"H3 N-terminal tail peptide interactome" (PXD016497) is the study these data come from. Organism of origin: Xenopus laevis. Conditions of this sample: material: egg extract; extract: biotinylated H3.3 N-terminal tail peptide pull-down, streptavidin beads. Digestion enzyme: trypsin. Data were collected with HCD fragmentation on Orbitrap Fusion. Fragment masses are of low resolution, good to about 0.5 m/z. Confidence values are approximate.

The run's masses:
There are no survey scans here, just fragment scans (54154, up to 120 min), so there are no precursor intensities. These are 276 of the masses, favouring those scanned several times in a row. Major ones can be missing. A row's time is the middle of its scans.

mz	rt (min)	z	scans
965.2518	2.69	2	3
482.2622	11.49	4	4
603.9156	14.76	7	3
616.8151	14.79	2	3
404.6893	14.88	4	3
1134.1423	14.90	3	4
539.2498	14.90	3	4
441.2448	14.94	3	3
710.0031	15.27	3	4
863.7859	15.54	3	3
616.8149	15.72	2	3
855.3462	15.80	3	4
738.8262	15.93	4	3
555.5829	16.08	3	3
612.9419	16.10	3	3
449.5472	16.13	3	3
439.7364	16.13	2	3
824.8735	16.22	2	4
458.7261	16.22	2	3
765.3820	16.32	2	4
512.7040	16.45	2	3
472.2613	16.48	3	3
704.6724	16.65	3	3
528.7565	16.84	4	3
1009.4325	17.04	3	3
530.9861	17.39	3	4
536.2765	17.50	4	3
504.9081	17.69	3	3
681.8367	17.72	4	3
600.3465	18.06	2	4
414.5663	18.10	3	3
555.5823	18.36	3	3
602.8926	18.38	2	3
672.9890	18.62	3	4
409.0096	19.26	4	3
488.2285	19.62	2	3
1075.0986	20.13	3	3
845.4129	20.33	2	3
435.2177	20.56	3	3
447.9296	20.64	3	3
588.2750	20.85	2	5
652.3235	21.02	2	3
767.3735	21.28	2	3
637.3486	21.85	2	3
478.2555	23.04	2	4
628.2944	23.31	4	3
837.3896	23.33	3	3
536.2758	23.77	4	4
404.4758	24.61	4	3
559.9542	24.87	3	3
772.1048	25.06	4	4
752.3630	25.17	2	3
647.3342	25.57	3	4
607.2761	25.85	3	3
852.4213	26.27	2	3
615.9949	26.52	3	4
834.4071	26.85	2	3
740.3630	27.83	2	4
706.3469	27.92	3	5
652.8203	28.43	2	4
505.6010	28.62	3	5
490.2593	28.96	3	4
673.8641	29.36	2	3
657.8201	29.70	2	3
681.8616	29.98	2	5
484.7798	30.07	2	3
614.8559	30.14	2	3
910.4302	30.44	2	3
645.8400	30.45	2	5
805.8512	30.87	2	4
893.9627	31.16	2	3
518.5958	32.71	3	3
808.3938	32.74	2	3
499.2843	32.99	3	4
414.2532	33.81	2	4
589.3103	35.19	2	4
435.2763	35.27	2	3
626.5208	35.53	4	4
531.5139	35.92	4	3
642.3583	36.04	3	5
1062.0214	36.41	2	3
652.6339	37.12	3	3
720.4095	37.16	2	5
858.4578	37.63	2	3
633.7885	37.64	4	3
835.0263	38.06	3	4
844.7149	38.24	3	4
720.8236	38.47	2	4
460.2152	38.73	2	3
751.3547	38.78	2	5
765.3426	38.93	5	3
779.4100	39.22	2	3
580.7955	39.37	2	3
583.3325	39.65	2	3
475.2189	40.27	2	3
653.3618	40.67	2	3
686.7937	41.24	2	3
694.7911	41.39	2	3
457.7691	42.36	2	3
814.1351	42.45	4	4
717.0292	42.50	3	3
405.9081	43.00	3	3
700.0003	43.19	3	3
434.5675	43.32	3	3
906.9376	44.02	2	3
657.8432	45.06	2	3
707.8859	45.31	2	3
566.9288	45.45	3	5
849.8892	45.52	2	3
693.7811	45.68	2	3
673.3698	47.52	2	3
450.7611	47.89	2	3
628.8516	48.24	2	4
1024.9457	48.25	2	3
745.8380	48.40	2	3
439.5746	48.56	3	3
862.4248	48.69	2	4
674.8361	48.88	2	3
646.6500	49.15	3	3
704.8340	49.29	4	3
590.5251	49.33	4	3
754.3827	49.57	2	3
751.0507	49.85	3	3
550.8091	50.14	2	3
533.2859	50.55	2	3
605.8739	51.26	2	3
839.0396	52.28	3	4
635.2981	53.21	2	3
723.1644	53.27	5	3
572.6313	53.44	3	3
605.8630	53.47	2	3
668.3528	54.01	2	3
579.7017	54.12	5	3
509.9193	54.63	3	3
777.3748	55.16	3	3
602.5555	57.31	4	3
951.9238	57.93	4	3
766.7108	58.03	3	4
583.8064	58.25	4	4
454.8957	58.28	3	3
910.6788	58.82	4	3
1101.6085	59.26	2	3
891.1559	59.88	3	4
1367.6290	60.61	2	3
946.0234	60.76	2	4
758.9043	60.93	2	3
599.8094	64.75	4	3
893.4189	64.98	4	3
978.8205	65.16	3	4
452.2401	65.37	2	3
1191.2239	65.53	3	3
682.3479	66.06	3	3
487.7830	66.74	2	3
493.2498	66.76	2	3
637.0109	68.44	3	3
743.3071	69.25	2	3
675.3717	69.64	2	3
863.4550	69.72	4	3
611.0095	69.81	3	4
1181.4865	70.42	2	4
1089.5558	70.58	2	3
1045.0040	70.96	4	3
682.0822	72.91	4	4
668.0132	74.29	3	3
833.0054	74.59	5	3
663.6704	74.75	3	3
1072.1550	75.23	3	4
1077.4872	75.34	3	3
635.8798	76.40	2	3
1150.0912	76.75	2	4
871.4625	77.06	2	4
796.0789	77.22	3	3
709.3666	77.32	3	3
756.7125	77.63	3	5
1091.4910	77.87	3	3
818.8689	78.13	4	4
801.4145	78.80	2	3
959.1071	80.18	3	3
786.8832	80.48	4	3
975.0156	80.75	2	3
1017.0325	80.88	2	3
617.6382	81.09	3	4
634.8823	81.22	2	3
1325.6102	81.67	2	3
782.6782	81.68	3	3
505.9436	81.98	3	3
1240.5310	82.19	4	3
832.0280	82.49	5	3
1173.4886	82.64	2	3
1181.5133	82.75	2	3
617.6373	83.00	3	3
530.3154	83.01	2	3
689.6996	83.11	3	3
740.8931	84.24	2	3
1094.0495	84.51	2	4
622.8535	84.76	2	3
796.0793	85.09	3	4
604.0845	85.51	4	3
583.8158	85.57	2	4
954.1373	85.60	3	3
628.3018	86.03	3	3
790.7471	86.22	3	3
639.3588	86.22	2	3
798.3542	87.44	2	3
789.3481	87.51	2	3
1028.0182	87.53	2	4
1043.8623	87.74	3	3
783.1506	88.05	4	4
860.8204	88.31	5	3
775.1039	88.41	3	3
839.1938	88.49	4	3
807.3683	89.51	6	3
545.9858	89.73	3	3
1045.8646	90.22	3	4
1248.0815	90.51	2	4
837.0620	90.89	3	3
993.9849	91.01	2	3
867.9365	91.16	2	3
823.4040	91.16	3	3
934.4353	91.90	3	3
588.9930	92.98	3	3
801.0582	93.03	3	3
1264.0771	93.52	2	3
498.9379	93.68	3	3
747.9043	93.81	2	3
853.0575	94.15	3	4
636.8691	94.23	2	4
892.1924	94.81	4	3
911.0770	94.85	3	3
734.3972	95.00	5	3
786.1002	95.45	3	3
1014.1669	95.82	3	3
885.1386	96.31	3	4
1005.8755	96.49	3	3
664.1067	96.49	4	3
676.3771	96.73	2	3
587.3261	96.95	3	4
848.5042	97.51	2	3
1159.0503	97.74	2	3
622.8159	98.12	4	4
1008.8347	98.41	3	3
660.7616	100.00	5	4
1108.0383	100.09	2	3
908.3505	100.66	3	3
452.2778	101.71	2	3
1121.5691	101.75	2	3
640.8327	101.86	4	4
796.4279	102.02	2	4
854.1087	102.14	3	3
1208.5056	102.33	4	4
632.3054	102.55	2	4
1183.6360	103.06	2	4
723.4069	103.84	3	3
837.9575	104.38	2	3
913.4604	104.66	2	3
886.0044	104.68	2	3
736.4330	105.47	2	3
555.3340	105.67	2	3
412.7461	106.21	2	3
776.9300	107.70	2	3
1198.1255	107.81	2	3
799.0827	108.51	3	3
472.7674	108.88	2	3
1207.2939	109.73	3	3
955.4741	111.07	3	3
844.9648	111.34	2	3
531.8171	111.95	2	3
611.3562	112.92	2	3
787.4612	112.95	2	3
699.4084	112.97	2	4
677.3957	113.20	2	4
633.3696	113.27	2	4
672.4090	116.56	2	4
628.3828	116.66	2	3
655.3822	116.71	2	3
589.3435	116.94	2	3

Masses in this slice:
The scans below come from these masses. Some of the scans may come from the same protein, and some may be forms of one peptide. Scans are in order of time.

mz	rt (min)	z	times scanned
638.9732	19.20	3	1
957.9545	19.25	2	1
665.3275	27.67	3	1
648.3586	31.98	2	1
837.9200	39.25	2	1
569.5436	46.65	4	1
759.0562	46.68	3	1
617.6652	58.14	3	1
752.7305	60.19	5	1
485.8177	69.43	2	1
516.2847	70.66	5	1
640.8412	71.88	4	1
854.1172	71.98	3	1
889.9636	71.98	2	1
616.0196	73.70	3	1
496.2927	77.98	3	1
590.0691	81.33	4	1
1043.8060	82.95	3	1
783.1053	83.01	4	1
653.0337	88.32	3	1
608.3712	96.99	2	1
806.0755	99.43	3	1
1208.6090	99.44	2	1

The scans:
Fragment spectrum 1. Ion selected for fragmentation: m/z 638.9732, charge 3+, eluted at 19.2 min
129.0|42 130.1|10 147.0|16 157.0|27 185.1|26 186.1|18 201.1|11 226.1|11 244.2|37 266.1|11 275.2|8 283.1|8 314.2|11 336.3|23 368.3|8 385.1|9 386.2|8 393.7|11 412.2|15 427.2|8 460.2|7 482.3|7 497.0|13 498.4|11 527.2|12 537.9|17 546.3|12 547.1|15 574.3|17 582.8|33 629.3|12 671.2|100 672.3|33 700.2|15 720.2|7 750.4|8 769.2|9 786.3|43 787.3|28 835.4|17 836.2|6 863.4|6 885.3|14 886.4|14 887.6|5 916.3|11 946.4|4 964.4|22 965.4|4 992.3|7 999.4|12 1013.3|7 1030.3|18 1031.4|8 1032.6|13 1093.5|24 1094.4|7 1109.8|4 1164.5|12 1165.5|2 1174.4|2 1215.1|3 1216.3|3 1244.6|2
Fragment annotation:
147.0: y1 +K
460.2: y4 +AEL
574.3: y5 +N
671.2: y6 +P
336.3: y6(2+)
786.3: y7 +D
393.7: y7(2+)
999.4: y9 +NV
700.2: b7
916.3: b9 +SE
1030.3: b10 +N
1244.6: b12 +VD
1013.3: b10-17
769.2: b8-18 or y7-17
885.3: y8 or b17(2+)
672.3: y6+i
1031.4: b10+i
Proposed peptides:
  AGKENAESENVDPNAELK, 99%
Source protein: Protein B4-like (h1-8.L, A0A1L8GPI9)

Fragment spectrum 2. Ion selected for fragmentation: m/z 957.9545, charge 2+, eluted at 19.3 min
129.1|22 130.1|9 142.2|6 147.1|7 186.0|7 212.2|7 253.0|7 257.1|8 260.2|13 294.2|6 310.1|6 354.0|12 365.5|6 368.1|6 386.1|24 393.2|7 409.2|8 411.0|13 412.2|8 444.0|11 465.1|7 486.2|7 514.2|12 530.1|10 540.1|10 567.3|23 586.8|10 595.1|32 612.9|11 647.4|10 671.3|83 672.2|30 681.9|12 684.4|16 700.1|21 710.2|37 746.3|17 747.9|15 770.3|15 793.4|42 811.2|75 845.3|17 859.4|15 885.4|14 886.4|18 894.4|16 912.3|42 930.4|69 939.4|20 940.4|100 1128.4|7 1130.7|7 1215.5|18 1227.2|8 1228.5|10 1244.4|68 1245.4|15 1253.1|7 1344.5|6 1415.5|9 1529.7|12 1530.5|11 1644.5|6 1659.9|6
Same neutral mass as scan 1, at another charge and at about the same time. Recurring here: scan 1's b7, b12, y1 and y6.
Fragment annotation:
147.1: y1 +K
260.2: y2 +L
671.3: y6
885.4: y8 +VD
1128.4: y10 +EN
1215.5: y11 +S
1344.5: y12 +E
1415.5: y13 +A
1529.7: y14 +N
129.1: b2 +AG
257.1: b3 +K
386.1: b4 +E
700.1: b7 +NAE
1244.4: b12
368.1: b4-18
770.3: b8-17
672.2: y6+i
1245.4: b12+i
1530.5: y14+i
Proposed peptides:
  AGKENAESENVDPNAELK, 99%
Source protein: Protein B4-like (h1-8.L, A0A1L8GPI9)

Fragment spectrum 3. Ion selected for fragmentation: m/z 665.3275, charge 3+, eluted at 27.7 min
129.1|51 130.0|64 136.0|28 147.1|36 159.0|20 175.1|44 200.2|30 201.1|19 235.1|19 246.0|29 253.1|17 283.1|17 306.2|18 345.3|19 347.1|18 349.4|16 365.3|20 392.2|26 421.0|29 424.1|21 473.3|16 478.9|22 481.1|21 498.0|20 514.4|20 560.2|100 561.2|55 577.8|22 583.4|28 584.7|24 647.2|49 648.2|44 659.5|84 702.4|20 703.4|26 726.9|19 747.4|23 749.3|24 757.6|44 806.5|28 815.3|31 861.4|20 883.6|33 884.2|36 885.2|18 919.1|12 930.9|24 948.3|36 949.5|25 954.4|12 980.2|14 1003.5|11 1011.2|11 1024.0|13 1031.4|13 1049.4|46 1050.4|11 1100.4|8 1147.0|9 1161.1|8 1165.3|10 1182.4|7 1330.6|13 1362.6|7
Fragment annotation:
175.1: y1 +R
345.3: y3 +AV
747.4: y7
861.4: y8 +N
948.3: y9 +S
1049.4: y10 +T
1330.6: y13 +SGH
757.6: y15(2+) +AL
815.3: y16(2+) +D
884.2: y17(2+) +H
473.3: b9(2+)
806.5: y16-18(2+)
347.1: b3-18
647.2: b6-17
200.2: a2
659.5: precursor-18(3+)
949.5: y9+i
1050.4: y10+i
Proposed peptides:
  NLHDALSGHTSNSVSEAVR, 99%
Source protein: Elongator complex protein 3 (elp3, Q5HZM6)

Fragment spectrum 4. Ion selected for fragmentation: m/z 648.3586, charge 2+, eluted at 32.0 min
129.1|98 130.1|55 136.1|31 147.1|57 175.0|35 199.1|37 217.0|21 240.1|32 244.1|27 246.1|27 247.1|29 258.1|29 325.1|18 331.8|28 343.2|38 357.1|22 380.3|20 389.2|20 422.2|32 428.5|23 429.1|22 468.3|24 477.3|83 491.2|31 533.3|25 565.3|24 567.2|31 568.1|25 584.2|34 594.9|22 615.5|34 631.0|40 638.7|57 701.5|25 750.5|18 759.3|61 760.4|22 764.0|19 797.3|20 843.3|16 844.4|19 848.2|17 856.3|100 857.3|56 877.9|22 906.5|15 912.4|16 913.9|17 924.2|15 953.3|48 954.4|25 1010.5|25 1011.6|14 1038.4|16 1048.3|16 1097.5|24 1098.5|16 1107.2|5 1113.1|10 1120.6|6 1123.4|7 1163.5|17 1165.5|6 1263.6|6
Fragment annotation:
175.0: y1 +R
468.3: y4 +PPV
565.3: y5 +P
331.8: y6(2+) +P
759.3: y7 +P
380.3: y7(2+)
856.3: y8 +P
953.3: y9 +P
477.3: y9(2+)
1010.5: y10 +G
1097.5: y11 +S
199.1: b2 +TP
343.2: b4 +SG
325.1: b4-18
422.2: b5-18
258.1: a3
760.4: y7+i
857.3: y8+i
954.4: y9+i
1011.6: y10+i
1098.5: y11+i
Proposed peptides:
  TPSGPPPPPPPVR, 99%
Source protein: WH2 domain-containing protein (XELAEV_18045906mg, A0A974BSD7)

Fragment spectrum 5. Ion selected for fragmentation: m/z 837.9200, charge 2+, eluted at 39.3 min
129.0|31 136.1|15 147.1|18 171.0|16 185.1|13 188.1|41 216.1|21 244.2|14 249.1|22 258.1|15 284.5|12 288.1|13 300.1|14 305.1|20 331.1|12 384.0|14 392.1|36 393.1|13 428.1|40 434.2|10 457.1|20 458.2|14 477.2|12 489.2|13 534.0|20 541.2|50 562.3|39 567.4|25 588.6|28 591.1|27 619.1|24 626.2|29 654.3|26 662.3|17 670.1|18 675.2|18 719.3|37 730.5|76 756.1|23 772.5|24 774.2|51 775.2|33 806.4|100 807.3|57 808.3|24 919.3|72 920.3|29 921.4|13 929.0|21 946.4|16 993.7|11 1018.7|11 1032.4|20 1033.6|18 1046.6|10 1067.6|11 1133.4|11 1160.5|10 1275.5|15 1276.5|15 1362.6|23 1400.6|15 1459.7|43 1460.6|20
Fragment annotation:
147.1: y1 +K
305.1: y3 +TG
392.1: y4 +S
591.1: y6 +AQ
662.3: y7 +A
719.3: y8 +G
806.4: y9 +S
919.3: y10 +I
1032.4: y11 +L
1160.5: y12 +Q
1275.5: y13 +D
1362.6: y14 +S
1459.7: y15 +P
730.5: y15(2+)
216.1: b2 +NT
756.1: b7
129.0: y1-18
288.1: y3-17
626.2: b6-17
188.1: a2
393.1: y4+i
807.3: y9+i
920.3: y10+i
1460.6: y15+i
Proposed peptides:
  NTPSDQLISGAAQSTGK, 99%
Source protein: Rab-like protein 6 isoform X1 (LOC108699873, A0A8J1LQ15)

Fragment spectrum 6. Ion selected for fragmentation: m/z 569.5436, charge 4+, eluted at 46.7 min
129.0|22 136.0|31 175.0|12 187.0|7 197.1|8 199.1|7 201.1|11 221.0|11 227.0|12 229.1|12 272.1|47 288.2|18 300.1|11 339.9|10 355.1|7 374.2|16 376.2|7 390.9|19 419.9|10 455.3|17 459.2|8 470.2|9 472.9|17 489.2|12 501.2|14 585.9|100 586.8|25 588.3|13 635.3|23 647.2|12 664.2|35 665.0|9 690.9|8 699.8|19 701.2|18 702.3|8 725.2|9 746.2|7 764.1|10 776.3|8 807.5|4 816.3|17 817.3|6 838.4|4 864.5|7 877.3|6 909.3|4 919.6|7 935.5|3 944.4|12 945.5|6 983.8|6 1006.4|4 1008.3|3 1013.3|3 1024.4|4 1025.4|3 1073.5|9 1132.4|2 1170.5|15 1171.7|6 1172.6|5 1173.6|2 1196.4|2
Fragment annotation:
175.0: y1 +R
374.2: y3 +KA
489.2: y4 +D
588.3: y5 +V
701.2: y6 +L
816.3: y7 +D
944.4: y8 +K
472.9: y8(2+)
1073.5: y9 +E
1170.5: y10 +P
585.9: y10(2+)
390.9: y10(3+)
635.3: y11(2+) +V
699.8: y12(2+) +E
864.5: y15(2+) +DTI
221.0: b2 +YG
764.1: b7
877.3: b8 +I
229.1: y2-17
690.9: y12-18(2+)
919.6: y16-18(2+)
746.2: b7-18
136.0: imm(Y)
702.3: y6+i
817.3: y7+i
945.5: y8+i
1171.7: y10+i
Proposed peptides:
  YGAQQDTIEVPEKDLVDKAR, 99%
Source protein: DNA replication licensing factor mcm2 (mcm2, P55861)

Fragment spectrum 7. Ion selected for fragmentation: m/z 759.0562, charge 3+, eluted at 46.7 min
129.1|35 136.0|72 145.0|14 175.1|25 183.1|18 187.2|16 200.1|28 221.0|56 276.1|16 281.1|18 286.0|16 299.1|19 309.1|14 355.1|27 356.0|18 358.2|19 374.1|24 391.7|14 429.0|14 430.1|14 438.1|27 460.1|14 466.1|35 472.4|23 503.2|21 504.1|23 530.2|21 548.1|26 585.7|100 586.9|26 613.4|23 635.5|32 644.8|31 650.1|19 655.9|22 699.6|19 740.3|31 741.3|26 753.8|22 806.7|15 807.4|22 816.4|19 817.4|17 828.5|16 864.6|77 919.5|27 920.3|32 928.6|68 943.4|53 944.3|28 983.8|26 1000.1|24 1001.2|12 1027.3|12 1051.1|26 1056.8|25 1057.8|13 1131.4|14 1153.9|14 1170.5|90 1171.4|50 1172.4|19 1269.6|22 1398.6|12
The same neutral mass as scan 6, at another charge and at about the same time. Shared peaks include scan 6's b2, y1, y3, y7, y10, y10(2+), y11(2+) and y15(2+).
Fragment annotation:
175.1: y1 +R
374.1: y3 +KA
816.4: y7
1170.5: y10 +PEK
585.7: y10(2+)
1269.6: y11 +V
635.5: y11(2+)
1398.6: y12 +E
807.4: y14(2+) +TI
864.6: y15(2+) +D
928.6: y16(2+) +Q
1056.8: y19(2+) +GAQ
221.0: b2 +YG
548.1: b5 +AQQ
1051.1: b19(2+)
919.5: y16-18(2+)
530.2: b5-18
136.0: imm(Y)
1171.4: y10+i
Proposed peptides:
  YGAQQDTIEVPEKDLVDKAR, 99%
Source protein: DNA replication licensing factor mcm2 (mcm2, P55861)

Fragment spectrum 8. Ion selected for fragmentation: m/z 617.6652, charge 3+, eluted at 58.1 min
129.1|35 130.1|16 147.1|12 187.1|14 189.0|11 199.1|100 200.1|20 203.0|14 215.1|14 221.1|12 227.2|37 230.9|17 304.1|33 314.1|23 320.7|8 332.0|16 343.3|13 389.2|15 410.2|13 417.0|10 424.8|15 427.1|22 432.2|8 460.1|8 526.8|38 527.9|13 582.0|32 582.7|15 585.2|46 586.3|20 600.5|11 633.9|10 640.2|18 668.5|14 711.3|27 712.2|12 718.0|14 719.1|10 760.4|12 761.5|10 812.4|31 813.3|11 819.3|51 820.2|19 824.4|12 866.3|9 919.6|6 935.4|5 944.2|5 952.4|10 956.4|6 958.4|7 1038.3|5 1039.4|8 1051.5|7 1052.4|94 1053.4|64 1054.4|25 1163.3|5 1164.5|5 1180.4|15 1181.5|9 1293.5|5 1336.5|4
Fragment annotation:
304.1: y2 +ER
432.2: y3 +Q
640.2: y5 +AH
320.7: y5(2+)
711.3: y6 +A
824.4: y7 +I
1052.4: y9 +PM
526.8: y9(2+)
1180.4: y10 +Q
1293.5: y11 +L
227.2: b2 +IL
199.1: a2
712.2: y6+i
1053.4: y9+i
1181.5: y10+i
Proposed peptides:
  ILTETLQPMIAAHQER, 99%
Source protein: Tryptophan--tRNA ligase, cytoplasmic (Q32N79)

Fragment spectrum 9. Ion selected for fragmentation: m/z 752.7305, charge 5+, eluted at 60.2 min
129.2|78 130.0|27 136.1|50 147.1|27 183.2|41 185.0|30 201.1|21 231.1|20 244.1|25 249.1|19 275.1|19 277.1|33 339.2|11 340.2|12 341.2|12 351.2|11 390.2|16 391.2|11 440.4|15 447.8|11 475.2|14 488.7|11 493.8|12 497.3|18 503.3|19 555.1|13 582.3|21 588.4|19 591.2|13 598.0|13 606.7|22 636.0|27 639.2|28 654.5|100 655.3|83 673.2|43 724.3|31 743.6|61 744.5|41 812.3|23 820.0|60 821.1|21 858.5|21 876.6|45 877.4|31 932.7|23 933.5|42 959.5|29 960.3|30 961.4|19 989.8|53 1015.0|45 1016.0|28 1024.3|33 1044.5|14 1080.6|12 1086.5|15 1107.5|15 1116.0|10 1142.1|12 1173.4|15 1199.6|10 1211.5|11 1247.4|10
Fragment annotation: -
Proposed peptides: unidentified

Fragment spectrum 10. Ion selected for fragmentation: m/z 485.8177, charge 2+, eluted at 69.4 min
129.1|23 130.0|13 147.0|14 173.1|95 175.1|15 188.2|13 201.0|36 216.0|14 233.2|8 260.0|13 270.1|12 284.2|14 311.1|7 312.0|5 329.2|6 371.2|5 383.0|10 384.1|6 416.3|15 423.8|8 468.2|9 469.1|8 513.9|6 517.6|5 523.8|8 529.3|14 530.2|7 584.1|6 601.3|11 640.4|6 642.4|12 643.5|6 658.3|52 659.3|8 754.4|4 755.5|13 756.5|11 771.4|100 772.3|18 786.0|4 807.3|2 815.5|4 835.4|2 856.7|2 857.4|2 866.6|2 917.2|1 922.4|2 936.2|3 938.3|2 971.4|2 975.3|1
Fragment annotation:
147.0: y1 +K
260.0: y2 +L
416.3: y4 +GV
529.3: y5 +L
642.4: y6 +I
755.5: y7 +L
216.0: b2 +NT
329.2: b3 +L
129.1: y1-18
311.1: b3-18
188.2: a2
643.5: y6+i
Proposed peptides:
  NTLILGVLK, 99%
Source protein: Centromere/kinetochore protein zw10 homolog (zw10.S, A8WH38)

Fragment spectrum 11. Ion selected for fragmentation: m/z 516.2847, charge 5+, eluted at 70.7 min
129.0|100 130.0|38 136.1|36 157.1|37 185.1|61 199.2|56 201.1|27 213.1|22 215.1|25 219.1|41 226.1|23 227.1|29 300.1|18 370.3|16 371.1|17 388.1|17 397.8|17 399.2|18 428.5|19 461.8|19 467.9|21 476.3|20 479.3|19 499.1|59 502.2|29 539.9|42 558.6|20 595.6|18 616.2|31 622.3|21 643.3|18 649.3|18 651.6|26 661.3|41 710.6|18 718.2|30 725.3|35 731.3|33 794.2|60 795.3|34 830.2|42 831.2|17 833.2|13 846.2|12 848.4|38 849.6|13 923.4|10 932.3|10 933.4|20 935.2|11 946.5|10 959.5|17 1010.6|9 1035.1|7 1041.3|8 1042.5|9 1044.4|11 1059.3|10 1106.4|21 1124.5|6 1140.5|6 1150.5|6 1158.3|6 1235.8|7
Fragment annotation:
794.2: y6
397.8: y6(2+)
461.8: y7(2+) +K
539.9: y9(2+) +GV
661.3: y11(2+) +LE
710.6: y12(2+) +V
227.1: b2 +IL
129.0: y1-18
1042.5: b9-17
1140.5: b10-18
199.2: a2
795.3: y6+i
Proposed peptides:
  ILMDKPEMTVVLEGVKPHQWVK, 90%
Source protein: Aminopeptidase (LOC733291, A4IFW8)

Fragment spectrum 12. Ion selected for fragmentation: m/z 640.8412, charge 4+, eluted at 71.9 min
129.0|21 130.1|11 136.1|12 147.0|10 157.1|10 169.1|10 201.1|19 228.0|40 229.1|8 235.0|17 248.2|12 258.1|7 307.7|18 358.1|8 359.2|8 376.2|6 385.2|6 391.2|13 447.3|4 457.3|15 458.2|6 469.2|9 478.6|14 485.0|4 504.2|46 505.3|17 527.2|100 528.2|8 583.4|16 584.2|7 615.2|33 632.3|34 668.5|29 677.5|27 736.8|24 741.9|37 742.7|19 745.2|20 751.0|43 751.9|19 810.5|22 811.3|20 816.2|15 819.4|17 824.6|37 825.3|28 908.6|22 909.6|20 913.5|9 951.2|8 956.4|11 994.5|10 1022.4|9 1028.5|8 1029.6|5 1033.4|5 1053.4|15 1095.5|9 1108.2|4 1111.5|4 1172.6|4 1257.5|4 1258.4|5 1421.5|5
Fragment annotation:
147.0: y1 +K
248.2: y2 +T
376.2: y3 +Q
447.3: y4 +A
504.2: y5 +G
632.3: y6 +Q
745.2: y7 +L
816.2: y8 +A
913.5: y9 +P
457.3: y9(2+)
228.0: b2 +IN
391.2: b3 +Y
1028.5: b9
583.4: b10(2+) +H
677.5: b12(2+) +ST
751.0: b13(2+) +F
824.6: b14(2+) +F
908.6: b16(2+) +PA
129.0: y1-18
358.1: y3-18
359.2: y3-17
615.2: y6-17
668.5: b12-18(2+)
741.9: b13-18(2+)
136.1: imm(Y)
505.3: y5+i
1029.6: b9+i
Proposed peptides:
  INYPKPALMHSTFFPALQGAQTK, 99%
Source protein: Tryptophan--tRNA ligase, cytoplasmic (Q32N79)

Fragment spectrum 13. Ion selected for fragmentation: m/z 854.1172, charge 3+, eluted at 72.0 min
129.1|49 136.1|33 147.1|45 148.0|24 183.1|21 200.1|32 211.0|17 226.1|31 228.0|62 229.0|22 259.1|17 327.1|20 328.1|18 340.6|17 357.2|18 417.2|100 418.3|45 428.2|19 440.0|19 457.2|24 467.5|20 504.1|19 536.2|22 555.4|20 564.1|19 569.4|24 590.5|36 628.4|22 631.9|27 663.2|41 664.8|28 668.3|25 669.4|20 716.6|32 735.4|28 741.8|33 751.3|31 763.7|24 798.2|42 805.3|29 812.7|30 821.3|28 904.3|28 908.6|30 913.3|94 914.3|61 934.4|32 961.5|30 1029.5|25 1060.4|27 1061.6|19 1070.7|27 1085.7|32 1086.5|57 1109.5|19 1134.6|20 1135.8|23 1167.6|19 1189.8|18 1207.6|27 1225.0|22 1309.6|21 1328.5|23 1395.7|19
Same neutral mass as scan 12, at another charge and at about the same time. Recurring here: that scan's b2, b13(2+), b16(2+), y1, y5, y9 and y9(2+).
Fragment annotation:
147.1: y1 +K
504.1: y5
913.3: y9
457.2: y9(2+)
1060.4: y10 +F
1395.7: y13 +STF
555.4: y15(3+) +MH
1085.7: y20(2+)
228.0: b2 +IN
357.2: b6(2+)
751.3: b13(2+)
908.6: b16(2+) +FPA
1029.5: b18(2+) +LQ
129.1: y1-18
211.0: b2-17
668.3: b12-18(2+)
741.8: b13-18(2+)
200.1: a2
1207.6: y11 or b22(2+)
136.1: imm(Y)
914.3: y9+i
1061.6: y10+i
Proposed peptides:
  INYPKPALMHSTFFPALQGAQTK, 99%
Source protein: Tryptophan--tRNA ligase, cytoplasmic (Q32N79)

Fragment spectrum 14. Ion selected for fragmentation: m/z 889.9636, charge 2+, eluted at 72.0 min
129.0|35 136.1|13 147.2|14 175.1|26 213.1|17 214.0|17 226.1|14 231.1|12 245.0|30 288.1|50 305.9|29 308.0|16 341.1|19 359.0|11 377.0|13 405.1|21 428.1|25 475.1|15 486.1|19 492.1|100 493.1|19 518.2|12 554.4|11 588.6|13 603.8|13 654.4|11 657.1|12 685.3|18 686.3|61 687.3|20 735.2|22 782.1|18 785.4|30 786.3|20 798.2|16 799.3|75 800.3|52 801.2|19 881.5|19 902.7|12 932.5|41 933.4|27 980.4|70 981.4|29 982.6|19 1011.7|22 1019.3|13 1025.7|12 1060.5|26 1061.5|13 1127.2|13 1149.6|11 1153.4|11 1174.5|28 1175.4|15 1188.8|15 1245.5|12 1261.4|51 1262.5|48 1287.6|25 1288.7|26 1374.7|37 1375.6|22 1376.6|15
Fragment annotation:
686.3: y6
785.4: y7 +V
932.5: y8 +F
1060.5: y9 +Q
1174.5: y10 +N
1261.4: y11 +S
1374.7: y12 +L
405.1: b4
518.2: b5 +L
147.2: a2
377.0: a4
175.1: y1 or b2
288.1: y2 or b3-18
687.3: y6+i
933.4: y8+i
1061.5: y9+i
1175.4: y10+i
1262.5: y11+i
Proposed peptides:
  SSMVLSNQFVGNQVIR, 99%
Source protein: X-ray repair cross-complementing protein 5 (xrcc5.L, Q6DDS9)

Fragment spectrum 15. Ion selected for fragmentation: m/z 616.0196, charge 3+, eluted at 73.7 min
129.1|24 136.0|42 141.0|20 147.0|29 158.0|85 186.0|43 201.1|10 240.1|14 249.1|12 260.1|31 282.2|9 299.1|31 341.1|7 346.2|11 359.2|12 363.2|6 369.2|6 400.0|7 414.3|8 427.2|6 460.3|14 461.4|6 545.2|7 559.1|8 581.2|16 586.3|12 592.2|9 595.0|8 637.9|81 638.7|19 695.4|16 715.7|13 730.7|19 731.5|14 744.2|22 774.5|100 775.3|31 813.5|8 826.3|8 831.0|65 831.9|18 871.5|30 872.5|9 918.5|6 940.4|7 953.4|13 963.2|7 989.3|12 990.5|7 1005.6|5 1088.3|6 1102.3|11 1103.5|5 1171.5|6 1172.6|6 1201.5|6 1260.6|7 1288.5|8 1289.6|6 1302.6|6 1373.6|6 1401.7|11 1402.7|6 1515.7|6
Fragment annotation:
147.0: y1 +K
260.1: y2 +L
359.2: y3 +V
460.3: y4 +T
918.5: y8
1005.6: y9 +S
581.2: y10(2+) +R
637.9: y11(2+) +L
695.4: y12(2+) +D
730.7: y13(2+) +A
774.5: y14(2+) +S
831.0: y15(2+) +L
186.0: b2 +NA
299.1: b3 +L
744.2: b14(2+)
129.1: y1-18
341.1: y3-18
282.2: b3-17
369.2: b4-17
158.0: a2
136.0: imm(Y)
461.4: y4+i
Proposed peptides:
  NALSADLRSPVYVTVLK, 99%
Source protein: Aminopeptidase (LOC733291, A4IFW8)

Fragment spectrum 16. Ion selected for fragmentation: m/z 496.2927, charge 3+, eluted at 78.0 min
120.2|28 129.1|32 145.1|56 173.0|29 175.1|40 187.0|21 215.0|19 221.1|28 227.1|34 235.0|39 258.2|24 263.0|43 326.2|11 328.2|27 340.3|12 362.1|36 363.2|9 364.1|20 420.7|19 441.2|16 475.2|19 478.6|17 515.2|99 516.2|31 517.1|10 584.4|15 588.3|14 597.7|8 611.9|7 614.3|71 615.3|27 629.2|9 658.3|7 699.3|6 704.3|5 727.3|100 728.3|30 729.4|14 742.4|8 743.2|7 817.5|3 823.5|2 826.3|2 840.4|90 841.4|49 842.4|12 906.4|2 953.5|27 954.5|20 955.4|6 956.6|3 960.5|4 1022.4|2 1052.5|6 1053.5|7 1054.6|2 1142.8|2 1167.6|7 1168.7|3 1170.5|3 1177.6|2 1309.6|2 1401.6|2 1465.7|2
Fragment annotation:
175.1: y1 +R
515.2: y4 +PKD
258.2: y4(2+)
614.3: y5 +V
727.3: y6 +I
364.1: y6(2+)
840.4: y7 +L
420.7: y7(2+)
953.5: y8 +I
1052.5: y9 +V
1167.6: y10 +D
584.4: y10(2+)
658.3: y11(2+) +F
173.0: b2 +AT
823.5: y7-17
699.3: y12-18(2+)
629.2: b6-18
742.4: b7-18
145.1: a2
120.2: imm(F)
516.2: y4+i
615.3: y5+i
728.3: y6+i
841.4: y7+i
1168.7: y10+i
Proposed peptides:
  ATFDVILIVPKDR, 99%
Source protein: Aminopeptidase (LOC733291, A4IFW8)

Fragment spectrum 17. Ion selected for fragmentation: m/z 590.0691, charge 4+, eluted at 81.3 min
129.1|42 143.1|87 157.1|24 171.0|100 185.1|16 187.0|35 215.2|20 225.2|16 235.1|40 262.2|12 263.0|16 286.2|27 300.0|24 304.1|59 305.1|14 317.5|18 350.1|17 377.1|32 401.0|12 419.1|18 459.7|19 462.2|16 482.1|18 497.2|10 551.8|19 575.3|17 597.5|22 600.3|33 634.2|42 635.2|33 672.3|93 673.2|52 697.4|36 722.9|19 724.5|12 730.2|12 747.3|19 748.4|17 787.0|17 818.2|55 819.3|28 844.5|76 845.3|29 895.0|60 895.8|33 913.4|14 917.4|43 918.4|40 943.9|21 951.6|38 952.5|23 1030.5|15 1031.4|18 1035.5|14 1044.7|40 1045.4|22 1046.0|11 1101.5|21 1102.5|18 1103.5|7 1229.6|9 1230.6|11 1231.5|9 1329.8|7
Fragment annotation:
304.1: y2 +ER
419.1: y3 +D
634.2: y5 +SK
317.5: y5(2+)
747.3: y6 +L
818.2: y7 +A
917.4: y8 +V
1030.5: y9 +I
1101.5: y10 +A
1229.6: y11 +K
482.1: y13(3+) +DV
787.0: y14(2+) +E
844.5: y15(2+) +D
895.0: y16(2+) +T
951.6: y17(2+) +L
1044.7: y19(2+) +GE
171.0: b2 +VA
157.1: y1-18
730.2: y6-17
1035.5: y19-18(2+)
143.1: a2
819.3: y7+i
1102.5: y10+i
Proposed peptides:
  VAVGELTDEDVKAIVALSKDER, 99%
Source protein: DNA replication licensing factor mcm2 (mcm2, P55861)

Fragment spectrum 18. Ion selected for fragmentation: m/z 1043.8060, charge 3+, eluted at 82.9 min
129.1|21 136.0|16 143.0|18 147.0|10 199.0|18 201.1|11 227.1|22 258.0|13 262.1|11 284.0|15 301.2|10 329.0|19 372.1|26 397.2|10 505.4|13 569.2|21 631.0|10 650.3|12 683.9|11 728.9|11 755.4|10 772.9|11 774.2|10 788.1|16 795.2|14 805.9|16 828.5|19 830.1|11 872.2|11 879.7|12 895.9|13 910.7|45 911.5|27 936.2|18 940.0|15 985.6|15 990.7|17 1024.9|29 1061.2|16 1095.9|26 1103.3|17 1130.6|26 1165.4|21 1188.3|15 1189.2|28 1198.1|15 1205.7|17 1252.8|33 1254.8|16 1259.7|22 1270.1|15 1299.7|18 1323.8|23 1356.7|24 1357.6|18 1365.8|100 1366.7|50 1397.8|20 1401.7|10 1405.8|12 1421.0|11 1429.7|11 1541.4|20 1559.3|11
Fragment annotation:
569.2: y5
828.5: y7 +MK
1299.7: y11
650.3: y11(2+)
879.7: y15(2+)
936.2: y16(2+) +I
1130.6: y19(2+) +EEM
1188.3: y20(2+) +D
1252.8: y21(2+) +E
1365.8: y23(2+) +PE
910.7: y23(3+)
1429.7: y25(2+) +GA
143.0: b2 +AA
329.0: b4 +EG
755.4: b8
795.2: b15(2+)
1356.7: y23-18(2+)
Proposed peptides:
  AAEGAPEEDEEMIESIENLEDMKGHTVR, 90%
Source protein: DNA replication licensing factor mcm2 (mcm2, P55861)

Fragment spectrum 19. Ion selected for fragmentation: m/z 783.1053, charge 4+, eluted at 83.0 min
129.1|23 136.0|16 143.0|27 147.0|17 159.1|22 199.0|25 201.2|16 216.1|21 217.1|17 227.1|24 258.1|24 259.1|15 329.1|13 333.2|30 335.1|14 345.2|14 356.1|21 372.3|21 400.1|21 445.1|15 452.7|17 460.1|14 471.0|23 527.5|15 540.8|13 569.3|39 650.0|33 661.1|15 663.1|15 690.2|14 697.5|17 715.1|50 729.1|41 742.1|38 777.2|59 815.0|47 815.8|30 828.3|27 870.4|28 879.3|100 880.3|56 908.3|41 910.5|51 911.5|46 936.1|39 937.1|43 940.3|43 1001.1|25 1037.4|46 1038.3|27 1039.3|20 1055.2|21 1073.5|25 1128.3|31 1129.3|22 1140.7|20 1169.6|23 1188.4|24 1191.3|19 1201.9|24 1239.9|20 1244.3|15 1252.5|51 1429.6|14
The same neutral mass as scan 18, at another charge and at about the same time. The peaks in common include scan 18's b4, y5, y7, y15(2+), y16(2+), y20(2+), y21(2+) and y25(2+).
Fragment annotation:
569.3: y5
828.3: y7 +MK
715.1: y12(2+)
815.0: y14(2+) +SI
879.3: y15(2+) +E
936.1: y16(2+) +I
1188.4: y20(2+)
1252.5: y21(2+) +E
1429.6: y25(2+)
143.0: b2 +AA
329.1: b4 +EG
400.1: b5 +A
1128.3: b11
870.4: b9 or y15-18(2+)
1129.3: b11+i
Proposed peptides:
  AAEGAPEEDEEMIESIENLEDMKGHTVR, 99%
Source protein: DNA replication licensing factor mcm2 (mcm2, P55861)

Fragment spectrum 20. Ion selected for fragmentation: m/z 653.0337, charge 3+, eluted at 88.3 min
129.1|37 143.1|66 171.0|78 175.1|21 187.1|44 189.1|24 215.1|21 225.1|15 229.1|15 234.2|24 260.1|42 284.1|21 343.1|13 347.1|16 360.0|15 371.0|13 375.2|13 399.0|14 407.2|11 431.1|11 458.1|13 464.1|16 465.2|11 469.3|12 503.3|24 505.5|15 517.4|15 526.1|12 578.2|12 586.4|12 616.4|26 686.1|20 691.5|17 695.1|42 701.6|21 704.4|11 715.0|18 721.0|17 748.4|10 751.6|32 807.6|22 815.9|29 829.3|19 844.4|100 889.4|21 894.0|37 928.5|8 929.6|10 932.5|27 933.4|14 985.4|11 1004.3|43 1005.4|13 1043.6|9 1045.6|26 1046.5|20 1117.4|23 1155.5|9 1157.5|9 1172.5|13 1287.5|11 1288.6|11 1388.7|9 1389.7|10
Relative to scan 17, this peptide measures about 400.17 Da lighter. Shared peaks include that scan's b2. Shifted by that mass, divided by the ion's charge: scan 17's y5 to 234.2 (y2 here), y6 to 347.1 (y3 here), y8 to 517.4 (y5 here), y10 to 701.6 (y7 here), y16(2+) to 695.1 (y13(2+) here).
Fragment annotation:
234.2: y2 +SK
347.1: y3 +L
517.4: y5 +VA
701.6: y7 +AI
928.5: y9 +VK
1043.6: y10 +D
1172.5: y11 +E
1287.5: y12 +D
1388.7: y13 +T
695.1: y13(2+)
751.6: y14(2+) +L
815.9: y15(2+) +E
844.4: y16(2+) +G
894.0: y17(2+) +V
929.6: y18(2+) +A
171.0: b2 +VA
721.0: b14(2+)
129.1: y1-18
686.1: y13-18(2+)
143.1: a2
1288.6: y12+i
1389.7: y13+i
Proposed peptides:
  VAVGELTDEDVKAIVALSK, 99%
Source protein: DNA replication licensing factor mcm2 (mcm2, P55861)

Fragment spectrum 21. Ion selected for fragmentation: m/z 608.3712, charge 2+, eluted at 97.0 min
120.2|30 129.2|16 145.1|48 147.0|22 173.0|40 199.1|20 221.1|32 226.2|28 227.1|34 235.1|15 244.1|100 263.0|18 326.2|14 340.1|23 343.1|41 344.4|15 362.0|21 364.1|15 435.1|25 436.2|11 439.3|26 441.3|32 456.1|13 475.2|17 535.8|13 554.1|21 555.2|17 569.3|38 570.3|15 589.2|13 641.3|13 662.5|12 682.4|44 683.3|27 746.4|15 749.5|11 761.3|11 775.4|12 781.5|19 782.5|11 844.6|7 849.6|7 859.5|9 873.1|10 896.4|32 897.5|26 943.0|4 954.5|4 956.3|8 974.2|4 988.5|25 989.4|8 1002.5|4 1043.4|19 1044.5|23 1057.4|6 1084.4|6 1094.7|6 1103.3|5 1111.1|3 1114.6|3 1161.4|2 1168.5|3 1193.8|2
Relative to scan 16, this peptide measures about 271.13 Da lighter. Shared peaks include scan 16's b2. Moved by the same mass: scan 16's y4 to 244.1 (y2 here), y5 to 343.1 (y3 here), y6 to 456.1 (y4 here), y7 to 569.3 (y5 here), y8 to 682.4 (y6 here).
Fragment annotation:
147.0: y1 +K
244.1: y2 +P
343.1: y3 +V
456.1: y4 +I
569.3: y5 +L
682.4: y6 +I
781.5: y7 +V
896.4: y8 +D
1043.4: y9 +F
173.0: b2 +AT
435.1: b4 +FD
326.2: y3-17
439.3: y4-17
954.5: b9-18
145.1: a2
570.3: y5+i
782.5: y7+i
Proposed peptides:
  ATFDVILIVPK, 99%
Source protein: Aminopeptidase (LOC733291, A4IFW8)

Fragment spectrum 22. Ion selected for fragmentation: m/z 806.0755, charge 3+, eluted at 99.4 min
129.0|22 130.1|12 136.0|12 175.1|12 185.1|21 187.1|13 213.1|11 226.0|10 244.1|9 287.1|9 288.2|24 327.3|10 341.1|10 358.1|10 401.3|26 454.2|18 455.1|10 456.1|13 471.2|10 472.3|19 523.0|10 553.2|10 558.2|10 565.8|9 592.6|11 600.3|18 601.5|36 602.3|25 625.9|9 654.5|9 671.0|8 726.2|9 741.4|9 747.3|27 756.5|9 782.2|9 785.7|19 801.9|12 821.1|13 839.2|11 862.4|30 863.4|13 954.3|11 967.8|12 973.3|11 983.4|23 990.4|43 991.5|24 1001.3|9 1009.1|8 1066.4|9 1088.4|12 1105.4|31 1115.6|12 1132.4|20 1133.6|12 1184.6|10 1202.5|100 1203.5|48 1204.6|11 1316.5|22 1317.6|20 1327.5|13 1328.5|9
Fragment annotation:
175.1: y1 +R
288.2: y2 +L
401.3: y3 +L
472.3: y4 +A
600.3: y5 +Q
747.3: y6 +F
862.4: y7 +D
990.4: y8 +Q
1105.4: y9 +D
1202.5: y10 +P
1316.5: y11 +N
185.1: b2 +LA
471.2: b5 +DGN
1001.3: b11
983.4: b11-18
454.2: b5-17 or y4-18
553.2: b6-17 or y9(2+)
863.4: y7+i
991.5: y8+i
1203.5: y10+i
1317.6: y11+i
Proposed peptides:
  LADGNVTSVGSVNPDQDFQALLR, 99%
Source protein: X-ray repair cross-complementing protein 5 (xrcc5.L, Q6DDS9)

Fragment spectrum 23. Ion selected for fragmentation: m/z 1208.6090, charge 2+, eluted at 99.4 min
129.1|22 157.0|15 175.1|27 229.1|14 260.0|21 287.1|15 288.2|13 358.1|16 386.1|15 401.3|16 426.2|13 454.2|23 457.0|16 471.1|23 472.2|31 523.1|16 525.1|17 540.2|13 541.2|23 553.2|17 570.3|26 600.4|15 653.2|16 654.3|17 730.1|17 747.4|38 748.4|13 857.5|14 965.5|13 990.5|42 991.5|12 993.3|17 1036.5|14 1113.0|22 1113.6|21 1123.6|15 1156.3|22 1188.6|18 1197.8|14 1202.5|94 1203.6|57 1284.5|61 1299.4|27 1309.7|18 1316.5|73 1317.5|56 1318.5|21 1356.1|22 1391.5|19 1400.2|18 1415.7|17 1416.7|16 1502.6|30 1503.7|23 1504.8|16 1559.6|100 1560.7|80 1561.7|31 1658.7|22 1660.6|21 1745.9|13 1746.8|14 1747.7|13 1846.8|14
The same neutral mass as scan 22, at another charge and at about the same time. Shared peaks include that scan's y1, y3, y4, y5, y6, y8, y10 and y11.
Fragment annotation:
175.1: y1 +R
401.3: y3 +LL
472.2: y4 +A
600.4: y5 +Q
747.4: y6 +F
990.5: y8 +QD
1202.5: y10 +PD
1316.5: y11 +N
1415.7: y12 +V
1502.6: y13 +S
1559.6: y14 +G
1658.7: y15 +V
1745.9: y16 +S
1846.8: y17 +T
471.1: b5
570.3: b6 +V
857.5: b9 +TSV
553.2: b6-17
653.2: b7-18
654.3: b7-17
157.0: a2 or y1-18
454.2: b5-17 or y4-18
730.1: a8 or y6-17
748.4: y6+i
991.5: y8+i
1203.6: y10+i
1317.5: y11+i
1416.7: y12+i
1503.7: y13+i
1560.7: y14+i
1746.8: y16+i
Proposed peptides:
  LADGNVTSVGSVNPDQDFQALLR, 99%
Source protein: X-ray repair cross-complementing protein 5 (xrcc5.L, Q6DDS9)

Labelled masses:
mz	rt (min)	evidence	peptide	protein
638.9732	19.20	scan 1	AGKENAESENVDPNAELK	h1-8.L
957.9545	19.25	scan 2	AGKENAESENVDPNAELK	h1-8.L
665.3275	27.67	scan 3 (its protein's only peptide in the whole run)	NLHDALSGHTSNSVSEAVR	elp3 (rests on one peptide)
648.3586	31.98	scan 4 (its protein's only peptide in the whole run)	TPSGPPPPPPPVR	WH2 domain-containing protein (A0A974BSD7) (rests on one peptide)
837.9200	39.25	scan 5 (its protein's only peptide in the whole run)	NTPSDQLISGAAQSTGK	Rab-like protein 6 isoform X1 (A0A8J1LQ15) (rests on one peptide)
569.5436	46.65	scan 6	YGAQQDTIEVPEKDLVDKAR	mcm2
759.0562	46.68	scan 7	YGAQQDTIEVPEKDLVDKAR	mcm2
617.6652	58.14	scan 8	ILTETLQPMIAAHQER	Tryptophan--tRNA ligase, cytoplasmic (Q32N79)
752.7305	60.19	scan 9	unknown	-
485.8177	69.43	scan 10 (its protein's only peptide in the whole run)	NTLILGVLK	zw10.S (rests on one peptide)
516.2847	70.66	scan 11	ILMDKPEMTVVLEGVKPHQWVK	Aminopeptidase (A4IFW8)
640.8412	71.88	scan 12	INYPKPALMHSTFFPALQGAQTK	Tryptophan--tRNA ligase, cytoplasmic (Q32N79)
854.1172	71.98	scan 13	INYPKPALMHSTFFPALQGAQTK	Tryptophan--tRNA ligase, cytoplasmic (Q32N79)
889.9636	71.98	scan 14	SSMVLSNQFVGNQVIR	xrcc5.L
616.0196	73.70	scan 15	NALSADLRSPVYVTVLK	Aminopeptidase (A4IFW8)
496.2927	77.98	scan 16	ATFDVILIVPKDR	Aminopeptidase (A4IFW8)
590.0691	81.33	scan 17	VAVGELTDEDVKAIVALSKDER	mcm2
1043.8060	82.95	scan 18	AAEGAPEEDEEMIESIENLEDMKGHTVR	mcm2
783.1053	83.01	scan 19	AAEGAPEEDEEMIESIENLEDMKGHTVR	mcm2
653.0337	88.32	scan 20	VAVGELTDEDVKAIVALSK	mcm2
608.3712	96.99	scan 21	ATFDVILIVPK	Aminopeptidase (A4IFW8)
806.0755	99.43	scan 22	LADGNVTSVGSVNPDQDFQALLR	xrcc5.L
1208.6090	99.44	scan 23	LADGNVTSVGSVNPDQDFQALLR	xrcc5.L

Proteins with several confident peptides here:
- Scans 6, 7, 17, 18, 19 and 20: 4 peptides of DNA replication licensing factor mcm2 (mcm2, P55861). These scans cover residues 141-168, 436-457 and 833-852 of its 886 residues.
- Scans 8, 12 and 13: 2 peptides of Tryptophan--tRNA ligase, cytoplasmic (Q32N79). These scans cover residues 332-354 and 438-453 of its 475 residues.
- Scans 11, 15, 16 and 21: 4 peptides of Aminopeptidase (LOC733291, A4IFW8). These scans cover residues 194-206, 555-576 and 733-749 of its 915 residues.
- Scans 14, 22 and 23: 2 peptides of X-ray repair cross-complementing protein 5 (xrcc5.L, Q6DDS9). These scans cover residues 347-362 and 576-598 of its 726 residues.